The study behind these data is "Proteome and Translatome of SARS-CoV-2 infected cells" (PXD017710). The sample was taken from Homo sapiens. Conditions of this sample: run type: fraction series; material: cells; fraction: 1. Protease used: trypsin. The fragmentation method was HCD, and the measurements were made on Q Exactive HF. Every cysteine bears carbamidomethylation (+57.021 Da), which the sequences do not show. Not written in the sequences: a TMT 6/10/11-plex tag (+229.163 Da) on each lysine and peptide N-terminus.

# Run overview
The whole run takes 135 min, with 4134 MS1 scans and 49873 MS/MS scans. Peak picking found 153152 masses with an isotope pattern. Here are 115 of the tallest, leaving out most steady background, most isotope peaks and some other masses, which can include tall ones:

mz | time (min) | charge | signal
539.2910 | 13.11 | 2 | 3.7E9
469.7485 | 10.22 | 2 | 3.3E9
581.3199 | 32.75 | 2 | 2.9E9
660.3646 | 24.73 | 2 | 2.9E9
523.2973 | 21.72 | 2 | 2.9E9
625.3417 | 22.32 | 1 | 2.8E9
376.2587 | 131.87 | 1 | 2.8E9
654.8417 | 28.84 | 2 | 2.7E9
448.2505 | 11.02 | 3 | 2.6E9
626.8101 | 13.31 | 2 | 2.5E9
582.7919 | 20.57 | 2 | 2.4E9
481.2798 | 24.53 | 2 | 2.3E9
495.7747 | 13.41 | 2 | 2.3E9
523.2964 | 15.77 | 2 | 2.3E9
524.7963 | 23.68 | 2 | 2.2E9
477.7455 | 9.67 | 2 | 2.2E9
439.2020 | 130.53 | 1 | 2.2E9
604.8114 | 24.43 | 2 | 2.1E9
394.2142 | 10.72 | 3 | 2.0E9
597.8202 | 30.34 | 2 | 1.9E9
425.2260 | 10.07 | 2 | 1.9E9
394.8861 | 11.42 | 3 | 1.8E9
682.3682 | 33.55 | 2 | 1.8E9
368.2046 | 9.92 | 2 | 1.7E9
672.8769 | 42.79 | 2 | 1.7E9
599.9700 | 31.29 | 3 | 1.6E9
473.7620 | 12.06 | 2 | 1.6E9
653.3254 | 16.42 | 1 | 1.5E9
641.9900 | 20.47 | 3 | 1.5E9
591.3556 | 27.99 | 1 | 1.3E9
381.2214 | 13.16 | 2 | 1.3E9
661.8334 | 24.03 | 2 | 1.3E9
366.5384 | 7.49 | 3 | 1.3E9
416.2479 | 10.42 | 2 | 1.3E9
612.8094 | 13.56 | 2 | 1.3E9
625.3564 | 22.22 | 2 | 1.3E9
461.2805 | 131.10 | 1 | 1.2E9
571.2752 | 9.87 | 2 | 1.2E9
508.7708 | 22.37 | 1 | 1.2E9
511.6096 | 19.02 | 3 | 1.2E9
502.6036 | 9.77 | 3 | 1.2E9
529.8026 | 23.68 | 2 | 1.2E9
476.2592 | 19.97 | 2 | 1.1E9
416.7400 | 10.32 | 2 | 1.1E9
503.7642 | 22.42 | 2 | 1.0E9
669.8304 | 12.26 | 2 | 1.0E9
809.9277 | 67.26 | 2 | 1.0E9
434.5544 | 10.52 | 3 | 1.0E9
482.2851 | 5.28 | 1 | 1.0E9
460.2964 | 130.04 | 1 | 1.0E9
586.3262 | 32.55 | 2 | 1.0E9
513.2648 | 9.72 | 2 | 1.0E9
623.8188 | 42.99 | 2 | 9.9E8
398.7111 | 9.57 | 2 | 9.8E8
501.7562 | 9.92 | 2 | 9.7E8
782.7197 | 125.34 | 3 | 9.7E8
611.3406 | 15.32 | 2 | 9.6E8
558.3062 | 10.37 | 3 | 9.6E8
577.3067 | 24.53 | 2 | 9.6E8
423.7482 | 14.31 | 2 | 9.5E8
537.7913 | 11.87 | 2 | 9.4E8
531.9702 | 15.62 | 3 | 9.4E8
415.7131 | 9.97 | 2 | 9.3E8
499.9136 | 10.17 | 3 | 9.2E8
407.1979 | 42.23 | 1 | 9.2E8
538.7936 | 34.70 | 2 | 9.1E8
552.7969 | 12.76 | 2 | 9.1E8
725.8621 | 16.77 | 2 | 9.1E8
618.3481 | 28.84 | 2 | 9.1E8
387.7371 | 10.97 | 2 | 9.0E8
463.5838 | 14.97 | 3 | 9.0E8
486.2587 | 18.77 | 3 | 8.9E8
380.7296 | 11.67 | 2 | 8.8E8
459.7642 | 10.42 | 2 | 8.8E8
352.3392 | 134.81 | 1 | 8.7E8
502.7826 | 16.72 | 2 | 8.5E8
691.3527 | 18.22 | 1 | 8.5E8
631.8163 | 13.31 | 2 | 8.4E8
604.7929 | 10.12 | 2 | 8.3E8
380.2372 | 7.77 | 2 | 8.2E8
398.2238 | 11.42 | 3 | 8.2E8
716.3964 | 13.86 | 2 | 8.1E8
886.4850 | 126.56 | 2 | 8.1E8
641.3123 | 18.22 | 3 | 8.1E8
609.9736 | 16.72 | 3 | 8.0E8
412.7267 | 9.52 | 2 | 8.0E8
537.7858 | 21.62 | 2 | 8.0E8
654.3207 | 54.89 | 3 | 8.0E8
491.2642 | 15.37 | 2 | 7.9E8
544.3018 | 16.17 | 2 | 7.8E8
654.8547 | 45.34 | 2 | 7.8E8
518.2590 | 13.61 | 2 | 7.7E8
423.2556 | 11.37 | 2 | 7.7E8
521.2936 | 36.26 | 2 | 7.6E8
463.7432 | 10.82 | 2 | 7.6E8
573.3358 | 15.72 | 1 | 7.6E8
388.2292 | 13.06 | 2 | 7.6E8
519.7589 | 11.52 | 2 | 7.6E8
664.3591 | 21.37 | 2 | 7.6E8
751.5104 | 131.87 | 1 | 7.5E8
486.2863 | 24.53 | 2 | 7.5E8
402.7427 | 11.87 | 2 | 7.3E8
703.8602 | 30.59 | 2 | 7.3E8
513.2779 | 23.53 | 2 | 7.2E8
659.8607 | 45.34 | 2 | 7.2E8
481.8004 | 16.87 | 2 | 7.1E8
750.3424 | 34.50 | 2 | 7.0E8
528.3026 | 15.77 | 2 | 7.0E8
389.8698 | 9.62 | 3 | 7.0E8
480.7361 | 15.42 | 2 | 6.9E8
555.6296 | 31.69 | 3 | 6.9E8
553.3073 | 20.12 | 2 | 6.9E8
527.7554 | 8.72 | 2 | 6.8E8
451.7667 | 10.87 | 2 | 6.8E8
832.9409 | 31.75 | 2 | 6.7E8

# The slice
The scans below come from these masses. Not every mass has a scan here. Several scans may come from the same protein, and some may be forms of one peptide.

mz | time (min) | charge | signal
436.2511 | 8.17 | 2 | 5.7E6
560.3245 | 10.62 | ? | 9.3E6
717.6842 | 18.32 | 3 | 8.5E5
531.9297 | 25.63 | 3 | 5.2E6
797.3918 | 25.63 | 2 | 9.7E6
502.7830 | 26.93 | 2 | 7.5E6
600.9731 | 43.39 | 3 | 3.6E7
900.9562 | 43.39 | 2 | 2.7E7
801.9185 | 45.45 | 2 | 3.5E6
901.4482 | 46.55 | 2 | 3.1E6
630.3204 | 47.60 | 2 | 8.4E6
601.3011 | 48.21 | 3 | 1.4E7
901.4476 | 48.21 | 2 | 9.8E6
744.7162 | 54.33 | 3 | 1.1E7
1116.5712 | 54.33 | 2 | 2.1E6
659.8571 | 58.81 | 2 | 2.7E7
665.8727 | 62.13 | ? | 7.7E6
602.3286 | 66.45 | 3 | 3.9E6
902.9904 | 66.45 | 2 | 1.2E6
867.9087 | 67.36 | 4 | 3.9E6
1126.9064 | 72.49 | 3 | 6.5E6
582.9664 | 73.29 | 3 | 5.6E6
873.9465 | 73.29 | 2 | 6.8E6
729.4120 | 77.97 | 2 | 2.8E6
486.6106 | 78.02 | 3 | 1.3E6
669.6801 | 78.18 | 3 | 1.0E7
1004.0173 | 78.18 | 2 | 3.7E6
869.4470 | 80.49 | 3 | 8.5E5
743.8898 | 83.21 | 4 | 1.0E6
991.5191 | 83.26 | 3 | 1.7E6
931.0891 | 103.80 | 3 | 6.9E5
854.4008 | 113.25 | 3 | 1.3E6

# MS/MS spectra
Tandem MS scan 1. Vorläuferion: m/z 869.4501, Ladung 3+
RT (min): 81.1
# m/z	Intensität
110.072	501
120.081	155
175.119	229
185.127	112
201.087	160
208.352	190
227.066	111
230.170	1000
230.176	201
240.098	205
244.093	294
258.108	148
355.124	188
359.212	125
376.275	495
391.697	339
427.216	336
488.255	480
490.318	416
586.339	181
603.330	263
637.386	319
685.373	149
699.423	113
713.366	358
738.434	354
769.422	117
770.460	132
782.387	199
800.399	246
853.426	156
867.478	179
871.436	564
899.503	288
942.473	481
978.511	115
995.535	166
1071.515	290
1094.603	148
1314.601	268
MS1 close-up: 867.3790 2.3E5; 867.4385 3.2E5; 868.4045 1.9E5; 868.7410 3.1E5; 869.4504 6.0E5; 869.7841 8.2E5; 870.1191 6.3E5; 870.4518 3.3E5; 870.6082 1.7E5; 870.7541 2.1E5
Ranked matches: {"EEPQSAAEQDVVVQETFNK": "99%"}
Assigned peaks:
mz,ion
230.170,whole tag
871.436,b6
376.275,y1
942.473,b7
488.255,b2
490.318,y2
713.366,b4
738.434,y4
637.386,y3
244.093,internal QD
1071.515,b8
1314.601,b10
800.399,b5
240.098,internal EQ-H2O
782.387,b5-H2O
867.478,y5
995.535,y6
201.087,internal AE
853.426,b6-H2O
120.081,Imm-F
685.373,a4
1094.603,y7
258.108,internal EQ
359.212,b1
978.511,y6-NH3

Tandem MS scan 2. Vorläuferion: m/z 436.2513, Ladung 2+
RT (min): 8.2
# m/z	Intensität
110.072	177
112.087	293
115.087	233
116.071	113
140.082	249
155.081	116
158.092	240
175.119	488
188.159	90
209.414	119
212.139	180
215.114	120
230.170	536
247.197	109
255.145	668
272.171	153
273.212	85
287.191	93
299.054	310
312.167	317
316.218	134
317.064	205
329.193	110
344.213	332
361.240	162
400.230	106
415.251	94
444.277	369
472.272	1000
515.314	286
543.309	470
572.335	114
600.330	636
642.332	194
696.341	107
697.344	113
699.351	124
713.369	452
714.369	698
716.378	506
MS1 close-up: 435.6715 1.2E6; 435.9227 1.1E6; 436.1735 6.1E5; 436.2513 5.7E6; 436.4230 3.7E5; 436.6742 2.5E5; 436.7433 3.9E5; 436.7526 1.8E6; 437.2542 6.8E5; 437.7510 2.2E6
Ranked matches: {"GGQAGPR": "99%"}
Assigned peaks:
mz,ion
472.272,b3
255.145,y2-NH3
600.330,b5
230.170,whole tag
175.119,y1
543.309,b4
444.277,a3
344.213,b2
312.167,y3-NH3
112.087,Imm-R-NH3
515.314,a4
158.092,y1-NH3
272.171,y2
316.218,a2
155.081,internal GP
572.335,a5
329.193,y3
400.230,y4
287.191,b1

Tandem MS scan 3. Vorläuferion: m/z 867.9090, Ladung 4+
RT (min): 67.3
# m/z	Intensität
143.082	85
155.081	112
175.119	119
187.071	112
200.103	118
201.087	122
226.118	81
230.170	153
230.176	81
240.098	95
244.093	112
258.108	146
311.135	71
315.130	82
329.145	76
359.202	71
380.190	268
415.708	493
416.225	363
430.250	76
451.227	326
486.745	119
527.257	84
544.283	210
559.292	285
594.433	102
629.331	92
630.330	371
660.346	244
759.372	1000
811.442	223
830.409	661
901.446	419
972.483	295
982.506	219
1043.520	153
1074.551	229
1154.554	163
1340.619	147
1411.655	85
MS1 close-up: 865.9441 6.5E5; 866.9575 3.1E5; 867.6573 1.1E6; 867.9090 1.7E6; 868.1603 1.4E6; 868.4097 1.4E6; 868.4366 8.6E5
Ranked matches: {"EAEAEAAAAGGEQEAQATAAAGEGDNGPGLQGPSR isolated at M+1": "95%"}
Assigned peaks:
mz,ion
759.372,b5
830.409,b6
901.446,b7
630.330,b4
416.225,y4
972.483,b8
559.292,b3
811.442,y8
982.506,y10
544.283,y5
1154.554,y12
230.170,whole tag
1043.520,b9
1340.619,y14
258.108,internal EQ
201.087,internal AE
175.119,y1
200.103,y4-NH3^2
187.071,internal GE
155.081,internal GP
244.093,internal GGE
240.098,internal EQ-H2O
143.082,internal AA
1411.655,y15
527.257,y5-NH3
315.130,internal GEQ
430.250,b2
329.145,internal QEA
359.202,y3
311.135,internal QEA-H2O

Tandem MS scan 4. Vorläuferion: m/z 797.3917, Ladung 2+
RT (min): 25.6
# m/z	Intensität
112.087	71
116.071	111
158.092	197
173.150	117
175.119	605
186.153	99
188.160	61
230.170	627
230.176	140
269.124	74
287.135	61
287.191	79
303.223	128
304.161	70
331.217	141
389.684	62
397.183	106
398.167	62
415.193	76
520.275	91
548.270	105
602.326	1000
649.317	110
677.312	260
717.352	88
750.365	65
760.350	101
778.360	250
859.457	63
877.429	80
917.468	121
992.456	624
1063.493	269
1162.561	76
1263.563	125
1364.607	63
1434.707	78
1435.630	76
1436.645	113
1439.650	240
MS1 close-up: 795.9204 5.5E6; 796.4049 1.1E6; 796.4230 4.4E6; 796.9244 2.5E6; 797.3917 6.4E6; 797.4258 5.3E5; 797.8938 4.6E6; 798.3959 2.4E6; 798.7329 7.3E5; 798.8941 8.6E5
Ranked matches: {"TGCETVDAVQER": "99%"}
Assigned peaks:
mz,ion
602.326,y5
230.170,whole tag
992.456,b7
175.119,y1
1063.493,b8
677.312,b4
778.360,b5
158.092,y1-NH3
331.217,b1
303.223,a1
1263.563,y11
917.468,y8
649.317,a4
548.270,b3
760.350,b5-H2O
520.275,a3
717.352,y6
877.429,b6
415.193,y3-NH3
1162.561,b9
112.087,Imm-R-NH3
304.161,y2
750.365,a5
287.135,y2-NH3

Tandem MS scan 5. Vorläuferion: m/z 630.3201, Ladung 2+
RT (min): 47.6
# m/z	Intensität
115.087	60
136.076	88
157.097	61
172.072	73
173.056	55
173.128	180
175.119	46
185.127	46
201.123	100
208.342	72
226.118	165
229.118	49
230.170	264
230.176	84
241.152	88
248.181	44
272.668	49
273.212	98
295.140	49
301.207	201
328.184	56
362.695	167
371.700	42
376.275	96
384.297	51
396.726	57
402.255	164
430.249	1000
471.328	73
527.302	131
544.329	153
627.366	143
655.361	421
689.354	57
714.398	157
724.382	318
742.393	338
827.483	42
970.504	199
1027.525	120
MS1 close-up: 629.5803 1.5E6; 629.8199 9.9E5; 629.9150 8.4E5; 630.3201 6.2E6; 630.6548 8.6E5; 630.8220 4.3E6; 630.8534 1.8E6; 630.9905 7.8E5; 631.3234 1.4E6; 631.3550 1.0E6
Ranked matches: {"AEPQSLDGVD": "99%"}
Assigned peaks:
mz,ion
430.249,b2
655.361,b4
742.393,b5
724.382,b5-H2O
230.170,whole tag
301.207,b1
970.504,b7
173.128,internal SL-CO
226.118,internal PQ
402.255,a2
714.398,a5
627.366,a4
527.302,b3
1027.525,b8
201.123,internal SL
273.212,a1
157.097,internal GV
173.056,internal DG
229.118,internal LD

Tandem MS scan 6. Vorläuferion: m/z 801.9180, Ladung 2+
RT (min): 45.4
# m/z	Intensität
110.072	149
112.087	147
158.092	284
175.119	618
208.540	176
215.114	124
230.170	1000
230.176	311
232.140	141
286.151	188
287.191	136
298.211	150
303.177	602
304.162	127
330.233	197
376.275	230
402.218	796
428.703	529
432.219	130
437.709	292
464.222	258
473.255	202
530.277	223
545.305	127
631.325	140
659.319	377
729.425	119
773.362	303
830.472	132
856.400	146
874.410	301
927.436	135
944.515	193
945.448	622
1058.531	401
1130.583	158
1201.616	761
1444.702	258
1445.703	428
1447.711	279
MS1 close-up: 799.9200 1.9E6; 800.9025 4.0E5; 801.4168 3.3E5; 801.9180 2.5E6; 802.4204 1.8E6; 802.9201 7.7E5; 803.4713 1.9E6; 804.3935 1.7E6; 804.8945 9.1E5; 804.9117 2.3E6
Ranked matches: {"GDAGENTALLEAGR": "99%"}
Assigned peaks:
mz,ion
230.170,whole tag
402.218,b2
1201.616,y12
945.448,b8
175.119,y1
303.177,y3
1058.531,b9
659.319,b5
773.362,b6
874.410,b7
158.092,y1-NH3
530.277,b4
473.255,b3
944.515,y9
286.151,y3-NH3
1130.583,y11
298.211,internal ALL
112.087,Imm-R-NH3
856.400,b7-H2O
232.140,y2
631.325,a5
287.191,b1
927.436,b8-H2O
830.472,y8
432.219,y4
545.305,y5
215.114,y2-NH3
729.425,y7

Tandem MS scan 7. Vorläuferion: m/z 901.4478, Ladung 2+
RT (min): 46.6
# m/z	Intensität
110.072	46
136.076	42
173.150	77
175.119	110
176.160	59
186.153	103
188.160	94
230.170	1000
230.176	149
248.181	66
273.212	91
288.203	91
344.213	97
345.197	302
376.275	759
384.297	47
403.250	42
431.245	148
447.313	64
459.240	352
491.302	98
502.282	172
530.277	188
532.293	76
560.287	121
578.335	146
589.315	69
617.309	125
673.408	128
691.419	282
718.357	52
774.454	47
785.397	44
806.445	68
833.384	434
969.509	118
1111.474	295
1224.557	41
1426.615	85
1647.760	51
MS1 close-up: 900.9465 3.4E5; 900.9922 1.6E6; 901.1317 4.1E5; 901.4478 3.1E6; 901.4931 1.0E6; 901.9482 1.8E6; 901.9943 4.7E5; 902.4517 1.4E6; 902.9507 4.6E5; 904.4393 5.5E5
Ranked matches: {"N[Deamidated]NASTDYDLSDK": "60%", "NN[Deamidated]ASTDYDLSDK": "40%"}
The site of the modification is ambiguous.
Assigned peaks, assuming the first:
mz,ion
230.170,whole tag
376.275,y1
833.384,b6
459.240,b2
345.197,b1
1111.474,b8
691.419,y4
530.277,b3
502.282,a3
431.245,a2
578.335,y3
673.408,y4-H2O
617.309,b4
969.509,y6
491.302,y2
1426.615,b11
589.315,a4
806.445,y5
718.357,b5
136.076,Imm-Y
1224.557,b9

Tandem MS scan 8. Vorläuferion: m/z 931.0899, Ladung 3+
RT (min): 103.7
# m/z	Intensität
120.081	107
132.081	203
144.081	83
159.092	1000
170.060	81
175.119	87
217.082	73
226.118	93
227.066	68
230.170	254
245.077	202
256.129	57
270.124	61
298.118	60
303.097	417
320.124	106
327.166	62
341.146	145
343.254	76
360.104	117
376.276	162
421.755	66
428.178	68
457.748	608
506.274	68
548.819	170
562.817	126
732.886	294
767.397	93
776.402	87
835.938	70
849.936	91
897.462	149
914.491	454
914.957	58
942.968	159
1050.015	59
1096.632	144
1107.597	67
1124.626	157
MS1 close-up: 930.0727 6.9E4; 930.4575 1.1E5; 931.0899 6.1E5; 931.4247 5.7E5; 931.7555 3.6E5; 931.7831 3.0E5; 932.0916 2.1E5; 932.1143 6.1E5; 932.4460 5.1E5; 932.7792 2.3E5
Ranked matches: {"LGNREDPLPQDSFEGVDEDEWD": "90%"}
Assigned peaks:
mz,ion
159.092,Imm-W
457.748,b6^2
914.491,b6
732.886,b11^2
230.170,whole tag
245.077,internal ED
942.968,b15^2
1124.626,b8
897.462,b6-NH3
341.146,internal PQD
1096.632,a8
562.817,b8^2
360.104,internal DED
120.081,Imm-F
320.124,y2
226.118,internal PQ
767.397,b12-H2O^2
849.936,b13^2
776.402,b12^2
343.254,b1
217.082,internal ED-CO
227.066,internal ED-H2O
428.178,internal PQDS
506.274,b7^2
1107.597,b8-NH3
1050.015,b17^2

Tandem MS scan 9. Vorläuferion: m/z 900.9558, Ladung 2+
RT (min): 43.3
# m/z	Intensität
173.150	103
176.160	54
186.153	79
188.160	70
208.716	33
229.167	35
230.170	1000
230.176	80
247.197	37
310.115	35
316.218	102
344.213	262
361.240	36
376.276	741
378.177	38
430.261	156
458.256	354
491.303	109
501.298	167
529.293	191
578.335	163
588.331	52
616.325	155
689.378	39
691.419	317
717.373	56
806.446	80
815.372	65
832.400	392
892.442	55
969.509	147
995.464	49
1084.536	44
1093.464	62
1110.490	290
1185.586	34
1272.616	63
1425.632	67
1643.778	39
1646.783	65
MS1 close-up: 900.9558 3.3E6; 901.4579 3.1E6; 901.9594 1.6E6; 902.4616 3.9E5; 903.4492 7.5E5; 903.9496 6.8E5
Ranked matches: {"NNASTDYDLSDK": "99%"}
Assigned peaks:
mz,ion
230.170,whole tag
376.276,y1
832.400,b6
458.256,b2
691.419,y4
1110.490,b8
344.213,b1
529.293,b3
501.298,a3
578.335,y3
430.261,a2
616.325,b4
969.509,y6
491.303,y2
316.218,a1
806.446,y5
1425.632,b11
815.372,b6-NH3
1272.616,y9
1093.464,b8-NH3
717.373,b5
892.442,precursor-NH3^2
588.331,a4
995.464,b7
1084.536,y7
689.378,a5
1185.586,y8

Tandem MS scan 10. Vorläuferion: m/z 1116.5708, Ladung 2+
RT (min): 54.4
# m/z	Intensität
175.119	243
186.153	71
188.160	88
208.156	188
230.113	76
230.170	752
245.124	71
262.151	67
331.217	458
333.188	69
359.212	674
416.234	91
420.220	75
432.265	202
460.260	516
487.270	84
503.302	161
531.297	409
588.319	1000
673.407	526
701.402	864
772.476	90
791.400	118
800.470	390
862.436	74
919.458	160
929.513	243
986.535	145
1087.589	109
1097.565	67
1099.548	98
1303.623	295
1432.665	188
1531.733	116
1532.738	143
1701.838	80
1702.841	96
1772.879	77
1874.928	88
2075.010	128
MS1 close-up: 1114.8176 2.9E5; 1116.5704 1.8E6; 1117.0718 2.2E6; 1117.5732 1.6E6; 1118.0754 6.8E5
Ranked matches: {"ETAGLVEGEPTGAGGGSLSASR": "99%"}
Assigned peaks:
mz,ion
588.319,b4
701.402,b5
230.170,whole tag
359.212,b1
673.407,a5
460.260,b2
331.217,a1
531.297,b3
800.470,b6
1303.623,y15
175.119,y1
929.513,b7
432.265,a2
1432.665,y16
503.302,a3
919.458,y11
986.535,b8
1532.738,y17 isotope
791.400,y9
1531.733,y17
1099.548,y13-H2O
1702.841,y19 isotope
772.476,a6
1701.838,y19
1772.879,y20
230.113,internal TAG
420.220,y4
862.436,y10
245.124,y2-NH3
333.188,y3
1097.565,b9-H2O
262.151,y2

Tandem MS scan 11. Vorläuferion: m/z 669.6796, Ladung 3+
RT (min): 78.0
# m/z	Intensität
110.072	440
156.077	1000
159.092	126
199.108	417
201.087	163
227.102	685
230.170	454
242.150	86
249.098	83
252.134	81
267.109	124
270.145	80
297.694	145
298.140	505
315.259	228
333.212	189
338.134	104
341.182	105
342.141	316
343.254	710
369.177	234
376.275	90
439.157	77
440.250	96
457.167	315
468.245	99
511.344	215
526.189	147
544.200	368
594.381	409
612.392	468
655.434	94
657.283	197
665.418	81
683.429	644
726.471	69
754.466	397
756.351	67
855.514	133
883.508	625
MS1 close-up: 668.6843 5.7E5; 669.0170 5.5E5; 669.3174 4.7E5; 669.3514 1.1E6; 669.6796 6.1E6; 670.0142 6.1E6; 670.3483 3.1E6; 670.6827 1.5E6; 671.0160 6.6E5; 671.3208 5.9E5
Ranked matches: {"LPATAAEPEAAVISN[Deamidated]GEH": "99%"}
Assigned peaks:
mz,ion
156.077,y1
343.254,b1
227.102,internal EP
683.429,b5
883.508,b7
298.140,internal AEP
612.392,b4
230.170,whole tag
110.072,Imm-H
199.108,internal EP-CO
594.381,b4-H2O
754.466,b6
544.200,y5
342.141,y3
457.167,y4
369.177,internal AAEP
315.259,a1
511.344,b3
657.283,y6
201.087,internal AE
526.189,y5-H2O
855.514,a7
267.109,y2-H2O
341.182,internal PATA
468.245,internal PEAAV
655.434,a5
242.150,internal AAV
665.418,b5-H2O
252.134,internal PAT-H2O
270.145,internal PAT
439.157,y4-H2O
726.471,a6
756.351,y7

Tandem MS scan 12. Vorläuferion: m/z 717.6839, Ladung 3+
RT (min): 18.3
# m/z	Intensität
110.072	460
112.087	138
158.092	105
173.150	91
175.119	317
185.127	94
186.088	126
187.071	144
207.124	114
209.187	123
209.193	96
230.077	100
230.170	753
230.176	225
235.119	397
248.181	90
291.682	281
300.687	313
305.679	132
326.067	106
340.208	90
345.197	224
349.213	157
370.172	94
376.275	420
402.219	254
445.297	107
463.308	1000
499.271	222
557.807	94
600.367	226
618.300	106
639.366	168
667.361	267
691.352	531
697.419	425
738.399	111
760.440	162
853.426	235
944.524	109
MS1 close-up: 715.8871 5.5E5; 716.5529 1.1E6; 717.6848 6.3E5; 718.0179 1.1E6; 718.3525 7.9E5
Ranked matches: {"DGPPAADGEDGQDPHSK": "99%"}
Assigned peaks:
mz,ion
463.308,y2
230.170,whole tag
110.072,Imm-H
697.419,y4
376.275,y1
235.119,internal PH
300.687,y3^2
291.682,y3-H2O^2
667.361,b5
402.219,b2
853.426,b7
600.367,y3
345.197,b1
499.271,b3
639.366,a5
349.213,y4^2
187.071,internal AD
186.088,internal GQ
207.124,internal PH-CO
738.399,b6
445.297,y2-H2O
158.092,internal GQ-CO
340.208,y4-H2O^2

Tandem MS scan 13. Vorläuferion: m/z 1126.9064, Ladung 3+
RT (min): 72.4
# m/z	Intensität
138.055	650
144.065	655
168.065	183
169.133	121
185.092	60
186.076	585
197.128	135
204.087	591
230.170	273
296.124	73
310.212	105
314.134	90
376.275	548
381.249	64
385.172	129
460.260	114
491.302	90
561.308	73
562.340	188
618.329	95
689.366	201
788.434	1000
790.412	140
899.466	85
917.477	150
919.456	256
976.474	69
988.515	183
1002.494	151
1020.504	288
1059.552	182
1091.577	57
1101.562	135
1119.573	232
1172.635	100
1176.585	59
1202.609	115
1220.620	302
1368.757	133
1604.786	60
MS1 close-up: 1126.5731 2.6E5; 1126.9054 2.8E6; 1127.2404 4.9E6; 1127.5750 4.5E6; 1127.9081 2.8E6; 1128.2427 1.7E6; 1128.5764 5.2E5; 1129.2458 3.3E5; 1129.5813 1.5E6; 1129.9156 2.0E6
Ranked matches: unknown

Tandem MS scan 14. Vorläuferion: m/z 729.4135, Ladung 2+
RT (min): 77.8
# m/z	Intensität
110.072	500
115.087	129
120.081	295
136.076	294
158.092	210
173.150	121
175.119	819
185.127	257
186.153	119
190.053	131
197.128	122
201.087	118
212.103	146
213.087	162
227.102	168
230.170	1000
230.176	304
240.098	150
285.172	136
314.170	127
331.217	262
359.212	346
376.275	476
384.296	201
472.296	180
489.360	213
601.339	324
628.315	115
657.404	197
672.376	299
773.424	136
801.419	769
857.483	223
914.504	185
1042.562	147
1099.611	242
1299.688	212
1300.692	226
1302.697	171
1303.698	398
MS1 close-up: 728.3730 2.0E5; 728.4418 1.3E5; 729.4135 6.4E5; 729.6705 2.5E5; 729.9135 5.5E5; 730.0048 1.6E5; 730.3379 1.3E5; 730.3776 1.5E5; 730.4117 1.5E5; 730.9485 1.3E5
Ranked matches: {"ELEAEIQQLR": "99%"}
Assigned peaks:
mz,ion
230.170,whole tag
175.119,y1
801.419,b5
359.212,b1
601.339,b3
672.376,b4
331.217,a1
1099.611,y9
857.483,y7
158.092,y1-NH3
657.404,y5
914.504,b6
472.296,b2
1042.562,b7
773.424,a5
314.170,internal LEA

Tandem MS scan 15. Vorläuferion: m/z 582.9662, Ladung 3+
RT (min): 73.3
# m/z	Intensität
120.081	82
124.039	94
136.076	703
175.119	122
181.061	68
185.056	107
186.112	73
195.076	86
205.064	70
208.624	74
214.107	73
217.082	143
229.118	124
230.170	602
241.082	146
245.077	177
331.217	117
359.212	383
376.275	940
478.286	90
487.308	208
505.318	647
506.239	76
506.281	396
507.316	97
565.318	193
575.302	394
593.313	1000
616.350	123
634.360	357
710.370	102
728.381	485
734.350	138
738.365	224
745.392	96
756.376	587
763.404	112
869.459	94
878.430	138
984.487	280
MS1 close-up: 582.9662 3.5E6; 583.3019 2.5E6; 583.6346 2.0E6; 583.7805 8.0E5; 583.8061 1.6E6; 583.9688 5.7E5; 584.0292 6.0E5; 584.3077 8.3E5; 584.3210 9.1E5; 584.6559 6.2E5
Ranked matches: {"EFSYLDEEEK": "99%"}
Assigned peaks:
mz,ion
593.313,b3
376.275,y1
136.076,Imm-Y
505.318,y2
230.170,whole tag
756.376,b4
728.381,a4
506.281,b2
575.302,b3-H2O
359.212,b1
634.360,y3
984.487,b6
738.365,b4-H2O
487.308,y2-H2O
565.318,a3
245.077,internal DE
217.082,internal DE-CO
878.430,y5
229.118,internal LD
616.350,y3-H2O
331.217,a1
763.404,y4
745.392,y4-H2O
869.459,b5
478.286,a2
120.081,Imm-F

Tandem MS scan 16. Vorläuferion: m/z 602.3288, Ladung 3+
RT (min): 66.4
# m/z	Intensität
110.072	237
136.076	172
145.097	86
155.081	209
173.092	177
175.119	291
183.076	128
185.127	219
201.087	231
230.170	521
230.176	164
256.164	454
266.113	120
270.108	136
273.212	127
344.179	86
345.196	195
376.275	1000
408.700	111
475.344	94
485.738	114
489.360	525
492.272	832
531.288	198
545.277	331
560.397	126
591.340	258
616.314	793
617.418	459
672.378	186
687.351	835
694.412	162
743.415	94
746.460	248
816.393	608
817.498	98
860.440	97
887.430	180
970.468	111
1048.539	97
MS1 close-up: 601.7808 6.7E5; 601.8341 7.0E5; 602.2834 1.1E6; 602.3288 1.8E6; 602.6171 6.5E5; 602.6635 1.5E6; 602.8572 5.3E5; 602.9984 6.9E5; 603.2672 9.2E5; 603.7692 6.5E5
Ranked matches: {"DAEAAEATAEGALK": "99%"}
Assigned peaks:
mz,ion
376.275,y1
687.351,b5
616.314,b4
816.393,b6
489.360,y2
230.170,whole tag
617.418,y4
545.277,b3
746.460,y5
201.087,internal AE
185.127,internal AL
155.081,internal AT-H2O
345.196,b1
887.430,b7
173.092,internal AT
183.076,internal AE-H2O
560.397,y3
970.468,b8-H2O
817.498,y6
145.097,internal AT-CO

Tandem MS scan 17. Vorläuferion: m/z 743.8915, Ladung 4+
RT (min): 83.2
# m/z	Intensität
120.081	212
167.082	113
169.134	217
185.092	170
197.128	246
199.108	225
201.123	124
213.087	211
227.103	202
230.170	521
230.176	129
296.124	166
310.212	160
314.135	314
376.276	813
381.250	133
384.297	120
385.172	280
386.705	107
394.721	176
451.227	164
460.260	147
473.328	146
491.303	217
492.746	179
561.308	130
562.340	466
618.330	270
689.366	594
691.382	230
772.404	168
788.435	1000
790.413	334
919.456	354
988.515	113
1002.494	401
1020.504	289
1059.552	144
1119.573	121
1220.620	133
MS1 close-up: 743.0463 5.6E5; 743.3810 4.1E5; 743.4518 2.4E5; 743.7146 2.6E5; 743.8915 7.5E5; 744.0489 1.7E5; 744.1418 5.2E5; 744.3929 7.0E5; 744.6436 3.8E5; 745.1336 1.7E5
Ranked matches: {"TETGATETVTPSEAPVLAAEPEADK": "99%"}
Assigned peaks:
mz,ion
788.435,y5
376.276,y1
689.366,b5
230.170,whole tag
562.340,y3
1002.494,b8-H2O
919.456,b7
790.413,b6
314.135,internal PSE
1020.504,b8
385.172,internal PSEA
618.330,b4
197.128,internal PV
691.382,y4
199.108,internal TP
169.134,internal PV-CO
491.303,y2
227.103,internal EP
394.721,y5^2
185.092,internal PS
772.404,b6-H2O
296.124,internal PSE-H2O
310.212,internal PVL
460.260,b2
1059.552,y8
381.250,internal APVL
1220.620,b10
561.308,b3
201.123,internal TV
1119.573,b9
988.515,y7
167.082,internal PS-H2O

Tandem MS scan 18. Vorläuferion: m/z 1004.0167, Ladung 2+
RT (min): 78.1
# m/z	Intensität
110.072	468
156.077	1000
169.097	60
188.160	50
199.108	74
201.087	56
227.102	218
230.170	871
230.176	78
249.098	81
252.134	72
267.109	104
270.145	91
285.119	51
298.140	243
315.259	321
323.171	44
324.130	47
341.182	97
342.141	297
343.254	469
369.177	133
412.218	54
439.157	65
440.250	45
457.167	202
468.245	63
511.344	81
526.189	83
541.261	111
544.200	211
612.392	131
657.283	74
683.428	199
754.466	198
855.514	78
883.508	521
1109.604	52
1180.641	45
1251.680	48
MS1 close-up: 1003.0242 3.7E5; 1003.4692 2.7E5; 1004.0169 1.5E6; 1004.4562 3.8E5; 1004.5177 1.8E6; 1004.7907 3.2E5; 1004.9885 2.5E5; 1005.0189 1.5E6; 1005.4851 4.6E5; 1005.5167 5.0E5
The same neutral mass as scan 11, in a different charge state and at about the same time. Shared peaks include scan 11's b5, b6, b7, y1, y3, y4, y5 and y6.
Ranked matches: {"LPATAAEPEAAVISN[Deamidated]GEH": "99%"}
Assigned peaks:
mz,ion
156.077,y1
230.170,whole tag
883.508,b7
343.254,b1
110.072,Imm-H
315.259,a1
342.141,y3
298.140,internal AEP
227.102,internal EP
544.200,y5
457.167,y4
683.428,b5
754.466,b6
369.177,internal AAEP
612.392,b4
541.261,internal PATAAE
267.109,y2-H2O
341.182,internal PATA
270.145,internal PAT
526.189,y5-H2O
511.344,b3
855.514,a7
657.283,y6
199.108,internal EP-CO
252.134,internal PAT-H2O
439.157,y4-H2O
468.245,internal PEAAV
169.097,internal PA
201.087,internal AE
412.218,internal PATAA
1109.604,b9
285.119,y2
1251.680,b11
324.130,y3-H2O
1180.641,b10

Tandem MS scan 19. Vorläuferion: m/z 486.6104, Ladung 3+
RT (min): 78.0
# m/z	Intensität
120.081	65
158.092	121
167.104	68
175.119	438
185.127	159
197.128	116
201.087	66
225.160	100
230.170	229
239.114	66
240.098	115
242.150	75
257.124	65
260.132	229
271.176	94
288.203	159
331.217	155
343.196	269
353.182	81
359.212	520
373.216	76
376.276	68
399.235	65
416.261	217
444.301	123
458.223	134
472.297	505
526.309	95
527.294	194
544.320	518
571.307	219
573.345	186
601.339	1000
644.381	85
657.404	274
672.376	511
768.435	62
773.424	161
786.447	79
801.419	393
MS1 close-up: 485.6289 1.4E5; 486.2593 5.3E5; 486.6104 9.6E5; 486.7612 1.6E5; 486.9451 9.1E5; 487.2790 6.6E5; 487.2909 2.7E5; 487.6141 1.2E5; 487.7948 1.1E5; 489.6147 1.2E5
The same neutral mass as scan 14, at another charge and at about the same time. The peaks in common include that scan's b1, b2, b3, b4, b5, y1 and y5.
Ranked matches: {"ELEAEIQQLR": "99%"}
Assigned peaks:
mz,ion
601.339,b3
359.212,b1
544.320,y4
672.376,b4
472.297,b2
175.119,y1
801.419,b5
657.404,y5
230.170,whole tag
416.261,y3
527.294,y4-NH3
573.345,a3
773.424,a5
288.203,y2
331.217,a1
444.301,a2
158.092,y1-NH3
526.309,y4-H2O
271.176,y2-NH3
644.381,a4
786.447,y6
242.150,internal IQ
201.087,internal EA
257.124,internal QQ
399.235,y3-NH3
768.435,y6-H2O

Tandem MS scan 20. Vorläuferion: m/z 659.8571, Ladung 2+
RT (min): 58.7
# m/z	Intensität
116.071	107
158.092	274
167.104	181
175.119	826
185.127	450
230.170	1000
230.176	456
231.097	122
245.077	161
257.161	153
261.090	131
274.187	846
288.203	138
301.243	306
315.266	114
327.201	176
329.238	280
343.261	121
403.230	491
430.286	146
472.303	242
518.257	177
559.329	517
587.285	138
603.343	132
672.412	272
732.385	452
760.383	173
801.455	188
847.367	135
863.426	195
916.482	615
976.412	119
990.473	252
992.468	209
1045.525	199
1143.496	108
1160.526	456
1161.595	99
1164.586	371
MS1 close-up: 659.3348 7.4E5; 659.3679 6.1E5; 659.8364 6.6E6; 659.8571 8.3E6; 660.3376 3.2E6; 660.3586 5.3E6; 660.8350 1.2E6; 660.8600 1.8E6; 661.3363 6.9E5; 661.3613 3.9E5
Ranked matches: {"VTELEDEVR": "99%"}
Assigned peaks:
mz,ion
230.170,whole tag
274.187,y2
175.119,y1
916.482,b6
559.329,b3
403.230,y3
301.243,a1
329.238,b1
158.092,y1-NH3
672.412,b4
990.473,y8
1045.525,b7
801.455,b5
518.257,y4
760.383,y6
245.077,internal ED
257.161,y2-NH3
430.286,b2
231.097,internal TE

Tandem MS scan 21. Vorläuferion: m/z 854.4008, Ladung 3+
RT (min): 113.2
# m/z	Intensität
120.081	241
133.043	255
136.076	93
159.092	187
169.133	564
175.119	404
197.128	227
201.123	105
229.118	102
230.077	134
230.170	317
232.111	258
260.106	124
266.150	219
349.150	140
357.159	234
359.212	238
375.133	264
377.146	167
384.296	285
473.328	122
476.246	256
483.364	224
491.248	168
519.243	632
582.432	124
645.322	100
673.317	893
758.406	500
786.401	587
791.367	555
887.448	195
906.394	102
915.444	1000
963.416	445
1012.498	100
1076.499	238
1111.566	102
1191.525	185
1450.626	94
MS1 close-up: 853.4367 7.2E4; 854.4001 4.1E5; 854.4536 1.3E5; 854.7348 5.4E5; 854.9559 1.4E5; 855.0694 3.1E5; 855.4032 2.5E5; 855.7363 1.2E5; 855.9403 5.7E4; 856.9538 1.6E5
Ranked matches: {"ECPGIEPVCVDLGDWEATER": "99%"}
Assigned peaks:
mz,ion
915.444,b6
673.317,b4
519.243,b2
786.401,b5
169.133,internal PV-CO
791.367,y6
758.406,a5
963.416,y8
175.119,y1
230.170,whole tag
375.133,internal CVD
232.111,internal VC-CO
476.246,y4
133.043,Imm-C(cam)
1076.499,y9
359.212,b1
357.159,internal PVC
197.128,internal PV
887.448,a6
159.092,Imm-W
1191.525,y10
491.248,a2
260.106,internal VC
201.123,internal DL-CO
906.394,y7
1111.566,b8
229.118,internal DL
645.322,a4
1012.498,b7
1450.626,y12

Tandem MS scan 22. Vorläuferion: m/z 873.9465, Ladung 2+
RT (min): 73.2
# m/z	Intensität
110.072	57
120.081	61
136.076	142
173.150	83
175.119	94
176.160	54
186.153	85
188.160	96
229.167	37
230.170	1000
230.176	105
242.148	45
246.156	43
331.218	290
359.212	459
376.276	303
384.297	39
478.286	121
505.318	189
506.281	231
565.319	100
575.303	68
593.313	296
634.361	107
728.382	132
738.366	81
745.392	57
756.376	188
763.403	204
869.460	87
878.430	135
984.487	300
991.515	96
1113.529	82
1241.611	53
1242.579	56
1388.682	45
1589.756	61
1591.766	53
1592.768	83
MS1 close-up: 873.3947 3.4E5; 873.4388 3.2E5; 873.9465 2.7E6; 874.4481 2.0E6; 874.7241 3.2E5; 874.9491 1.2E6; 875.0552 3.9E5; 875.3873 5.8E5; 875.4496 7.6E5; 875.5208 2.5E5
Same neutral mass as scan 15, at another charge and at about the same time. The peaks in common include that scan's b4, b5, b6, y1, y2, y3, y4 and y5.
Ranked matches: {"EFSYLDEEEK": "99%"}
Assigned peaks:
mz,ion
230.170,whole tag
359.212,b1
376.276,y1
984.487,b6
593.313,b3
331.218,a1
506.281,b2
763.403,y4
505.318,y2
756.376,b4
136.076,Imm-Y
878.430,y5
728.382,a4
478.286,a2
634.361,y3
565.319,a3
991.515,y6
869.460,b5
1113.529,b7
738.366,b4-H2O
575.303,b3-H2O
120.081,Imm-F
745.392,y4-H2O
1242.579,b8
1241.611,y8
1388.682,y9

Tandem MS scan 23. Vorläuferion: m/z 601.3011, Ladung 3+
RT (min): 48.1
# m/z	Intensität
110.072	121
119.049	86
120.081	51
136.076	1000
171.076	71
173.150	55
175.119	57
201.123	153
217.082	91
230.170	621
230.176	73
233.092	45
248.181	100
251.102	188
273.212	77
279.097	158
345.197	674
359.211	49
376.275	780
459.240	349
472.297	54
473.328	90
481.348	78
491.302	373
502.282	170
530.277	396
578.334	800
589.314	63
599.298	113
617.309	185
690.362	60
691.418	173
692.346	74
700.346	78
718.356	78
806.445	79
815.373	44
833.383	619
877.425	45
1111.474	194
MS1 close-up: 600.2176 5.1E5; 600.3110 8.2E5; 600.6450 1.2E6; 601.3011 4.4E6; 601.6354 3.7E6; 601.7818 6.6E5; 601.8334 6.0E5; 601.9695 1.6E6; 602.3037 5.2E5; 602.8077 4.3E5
Compared with scan 9, the neutral mass is about 0.98 Da heavier. Shared peaks include scan 9's y1, y2, y3, y4 and y5. Moved by the same mass: scan 9's b1 to 345.197, b2 to 459.240, b3 to 530.277, b4 to 617.309, b5 to 718.356.
Ranked matches: {"N[Deamidated]NASTDYDLSDK": "98%"}
Assigned peaks:
mz,ion
136.076,Imm-Y
578.334,y3
376.275,y1
345.197,b1
230.170,whole tag
833.383,b6
530.277,b3
491.302,y2
459.240,b2
1111.474,b8
251.102,internal DY-CO
617.309,b4
691.418,y4
502.282,a3
279.097,internal DY
201.123,internal LS
599.298,b4-H2O
217.082,internal TD
806.445,y5
718.356,b5
700.346,b5-H2O
589.314,a4
690.362,a5
815.373,b6-H2O

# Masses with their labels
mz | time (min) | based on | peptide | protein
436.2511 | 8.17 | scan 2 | GGQAGPR | WDR18
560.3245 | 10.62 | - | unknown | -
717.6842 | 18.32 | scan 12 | DGPPAADGEDGQDPHSK | TXNDC5
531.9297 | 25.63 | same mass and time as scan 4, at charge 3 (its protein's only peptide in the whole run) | TGCETVDAVQER | SUN1 (rests on one peptide)
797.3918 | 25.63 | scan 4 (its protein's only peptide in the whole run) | TGCETVDAVQER | SUN1 (rests on one peptide)
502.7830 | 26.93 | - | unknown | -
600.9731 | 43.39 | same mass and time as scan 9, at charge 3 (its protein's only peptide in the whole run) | NNASTDYDLSDK | RPL3 (rests on one peptide)
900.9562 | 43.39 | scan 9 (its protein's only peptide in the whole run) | NNASTDYDLSDK | RPL3 (rests on one peptide)
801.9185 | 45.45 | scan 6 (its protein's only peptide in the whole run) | GDAGENTALLEAGR | RNF149 (rests on one peptide)
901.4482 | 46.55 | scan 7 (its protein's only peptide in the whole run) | N[Deamidated]NASTDYDLSDK (site uncertain) | RPL3 (rests on one peptide)
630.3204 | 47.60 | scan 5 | AEPQSLDGVD | NADSYN1
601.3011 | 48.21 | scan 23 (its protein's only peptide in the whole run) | N[Deamidated]NASTDYDLSDK | RPL3 (rests on one peptide)
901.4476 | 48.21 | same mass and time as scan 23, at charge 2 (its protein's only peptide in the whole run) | N[Deamidated]NASTDYDLSDK | RPL3 (rests on one peptide)
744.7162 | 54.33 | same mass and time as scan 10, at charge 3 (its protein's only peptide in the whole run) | ETAGLVEGEPTGAGGGSLSASR | GIPC2 (rests on one peptide)
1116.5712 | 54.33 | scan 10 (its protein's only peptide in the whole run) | ETAGLVEGEPTGAGGGSLSASR | GIPC2 (rests on one peptide)
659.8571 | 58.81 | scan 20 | VTELEDEVR | WDR18
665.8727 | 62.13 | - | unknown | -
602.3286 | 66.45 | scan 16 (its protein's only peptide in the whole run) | DAEAAEATAEGALK | NCOR2 (rests on one peptide)
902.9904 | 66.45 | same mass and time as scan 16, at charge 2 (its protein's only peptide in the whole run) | DAEAAEATAEGALK | NCOR2 (rests on one peptide)
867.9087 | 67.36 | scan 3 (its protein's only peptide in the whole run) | EAEAEAAAAGGEQEAQATAAAGEGDNGPGLQGPSR isolated at M+1 | SIRT1 (rests on one peptide)
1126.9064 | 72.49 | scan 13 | unknown | -
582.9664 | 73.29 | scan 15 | EFSYLDEEEK | DNAJC2
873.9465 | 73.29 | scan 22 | EFSYLDEEEK | DNAJC2
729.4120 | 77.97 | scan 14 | ELEAEIQQLR | DIAPH2
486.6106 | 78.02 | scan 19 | ELEAEIQQLR | DIAPH2
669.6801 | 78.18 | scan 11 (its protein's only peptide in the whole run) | LPATAAEPEAAVISN[Deamidated]GEH | HMGCS1 (rests on one peptide)
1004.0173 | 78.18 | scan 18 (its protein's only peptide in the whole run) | LPATAAEPEAAVISN[Deamidated]GEH | HMGCS1 (rests on one peptide)
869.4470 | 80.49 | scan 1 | EEPQSAAEQDVVVQETFNK | PRDM2
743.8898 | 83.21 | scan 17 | TETGATETVTPSEAPVLAAEPEADK | TXNDC5
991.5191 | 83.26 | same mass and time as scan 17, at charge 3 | TETGATETVTPSEAPVLAAEPEADK | TXNDC5
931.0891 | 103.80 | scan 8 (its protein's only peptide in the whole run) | LGNREDPLPQDSFEGVDEDEWD | CORO7 (rests on one peptide)
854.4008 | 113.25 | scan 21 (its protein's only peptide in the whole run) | ECPGIEPVCVDLGDWEATER | DCXR (rests on one peptide)

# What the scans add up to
- Scans 2 and 20: 2 peptides of WD repeat-containing protein 18 (WDR18, Q9BV38). These scans cover residues 36-42 and 402-410 of its 432 residues.
- Scans 12 and 17: 2 peptides of Thioredoxin domain-containing protein 5 (TXNDC5, Q8NBS9). These scans cover residues 47-63 and 297-321 of its 432 residues.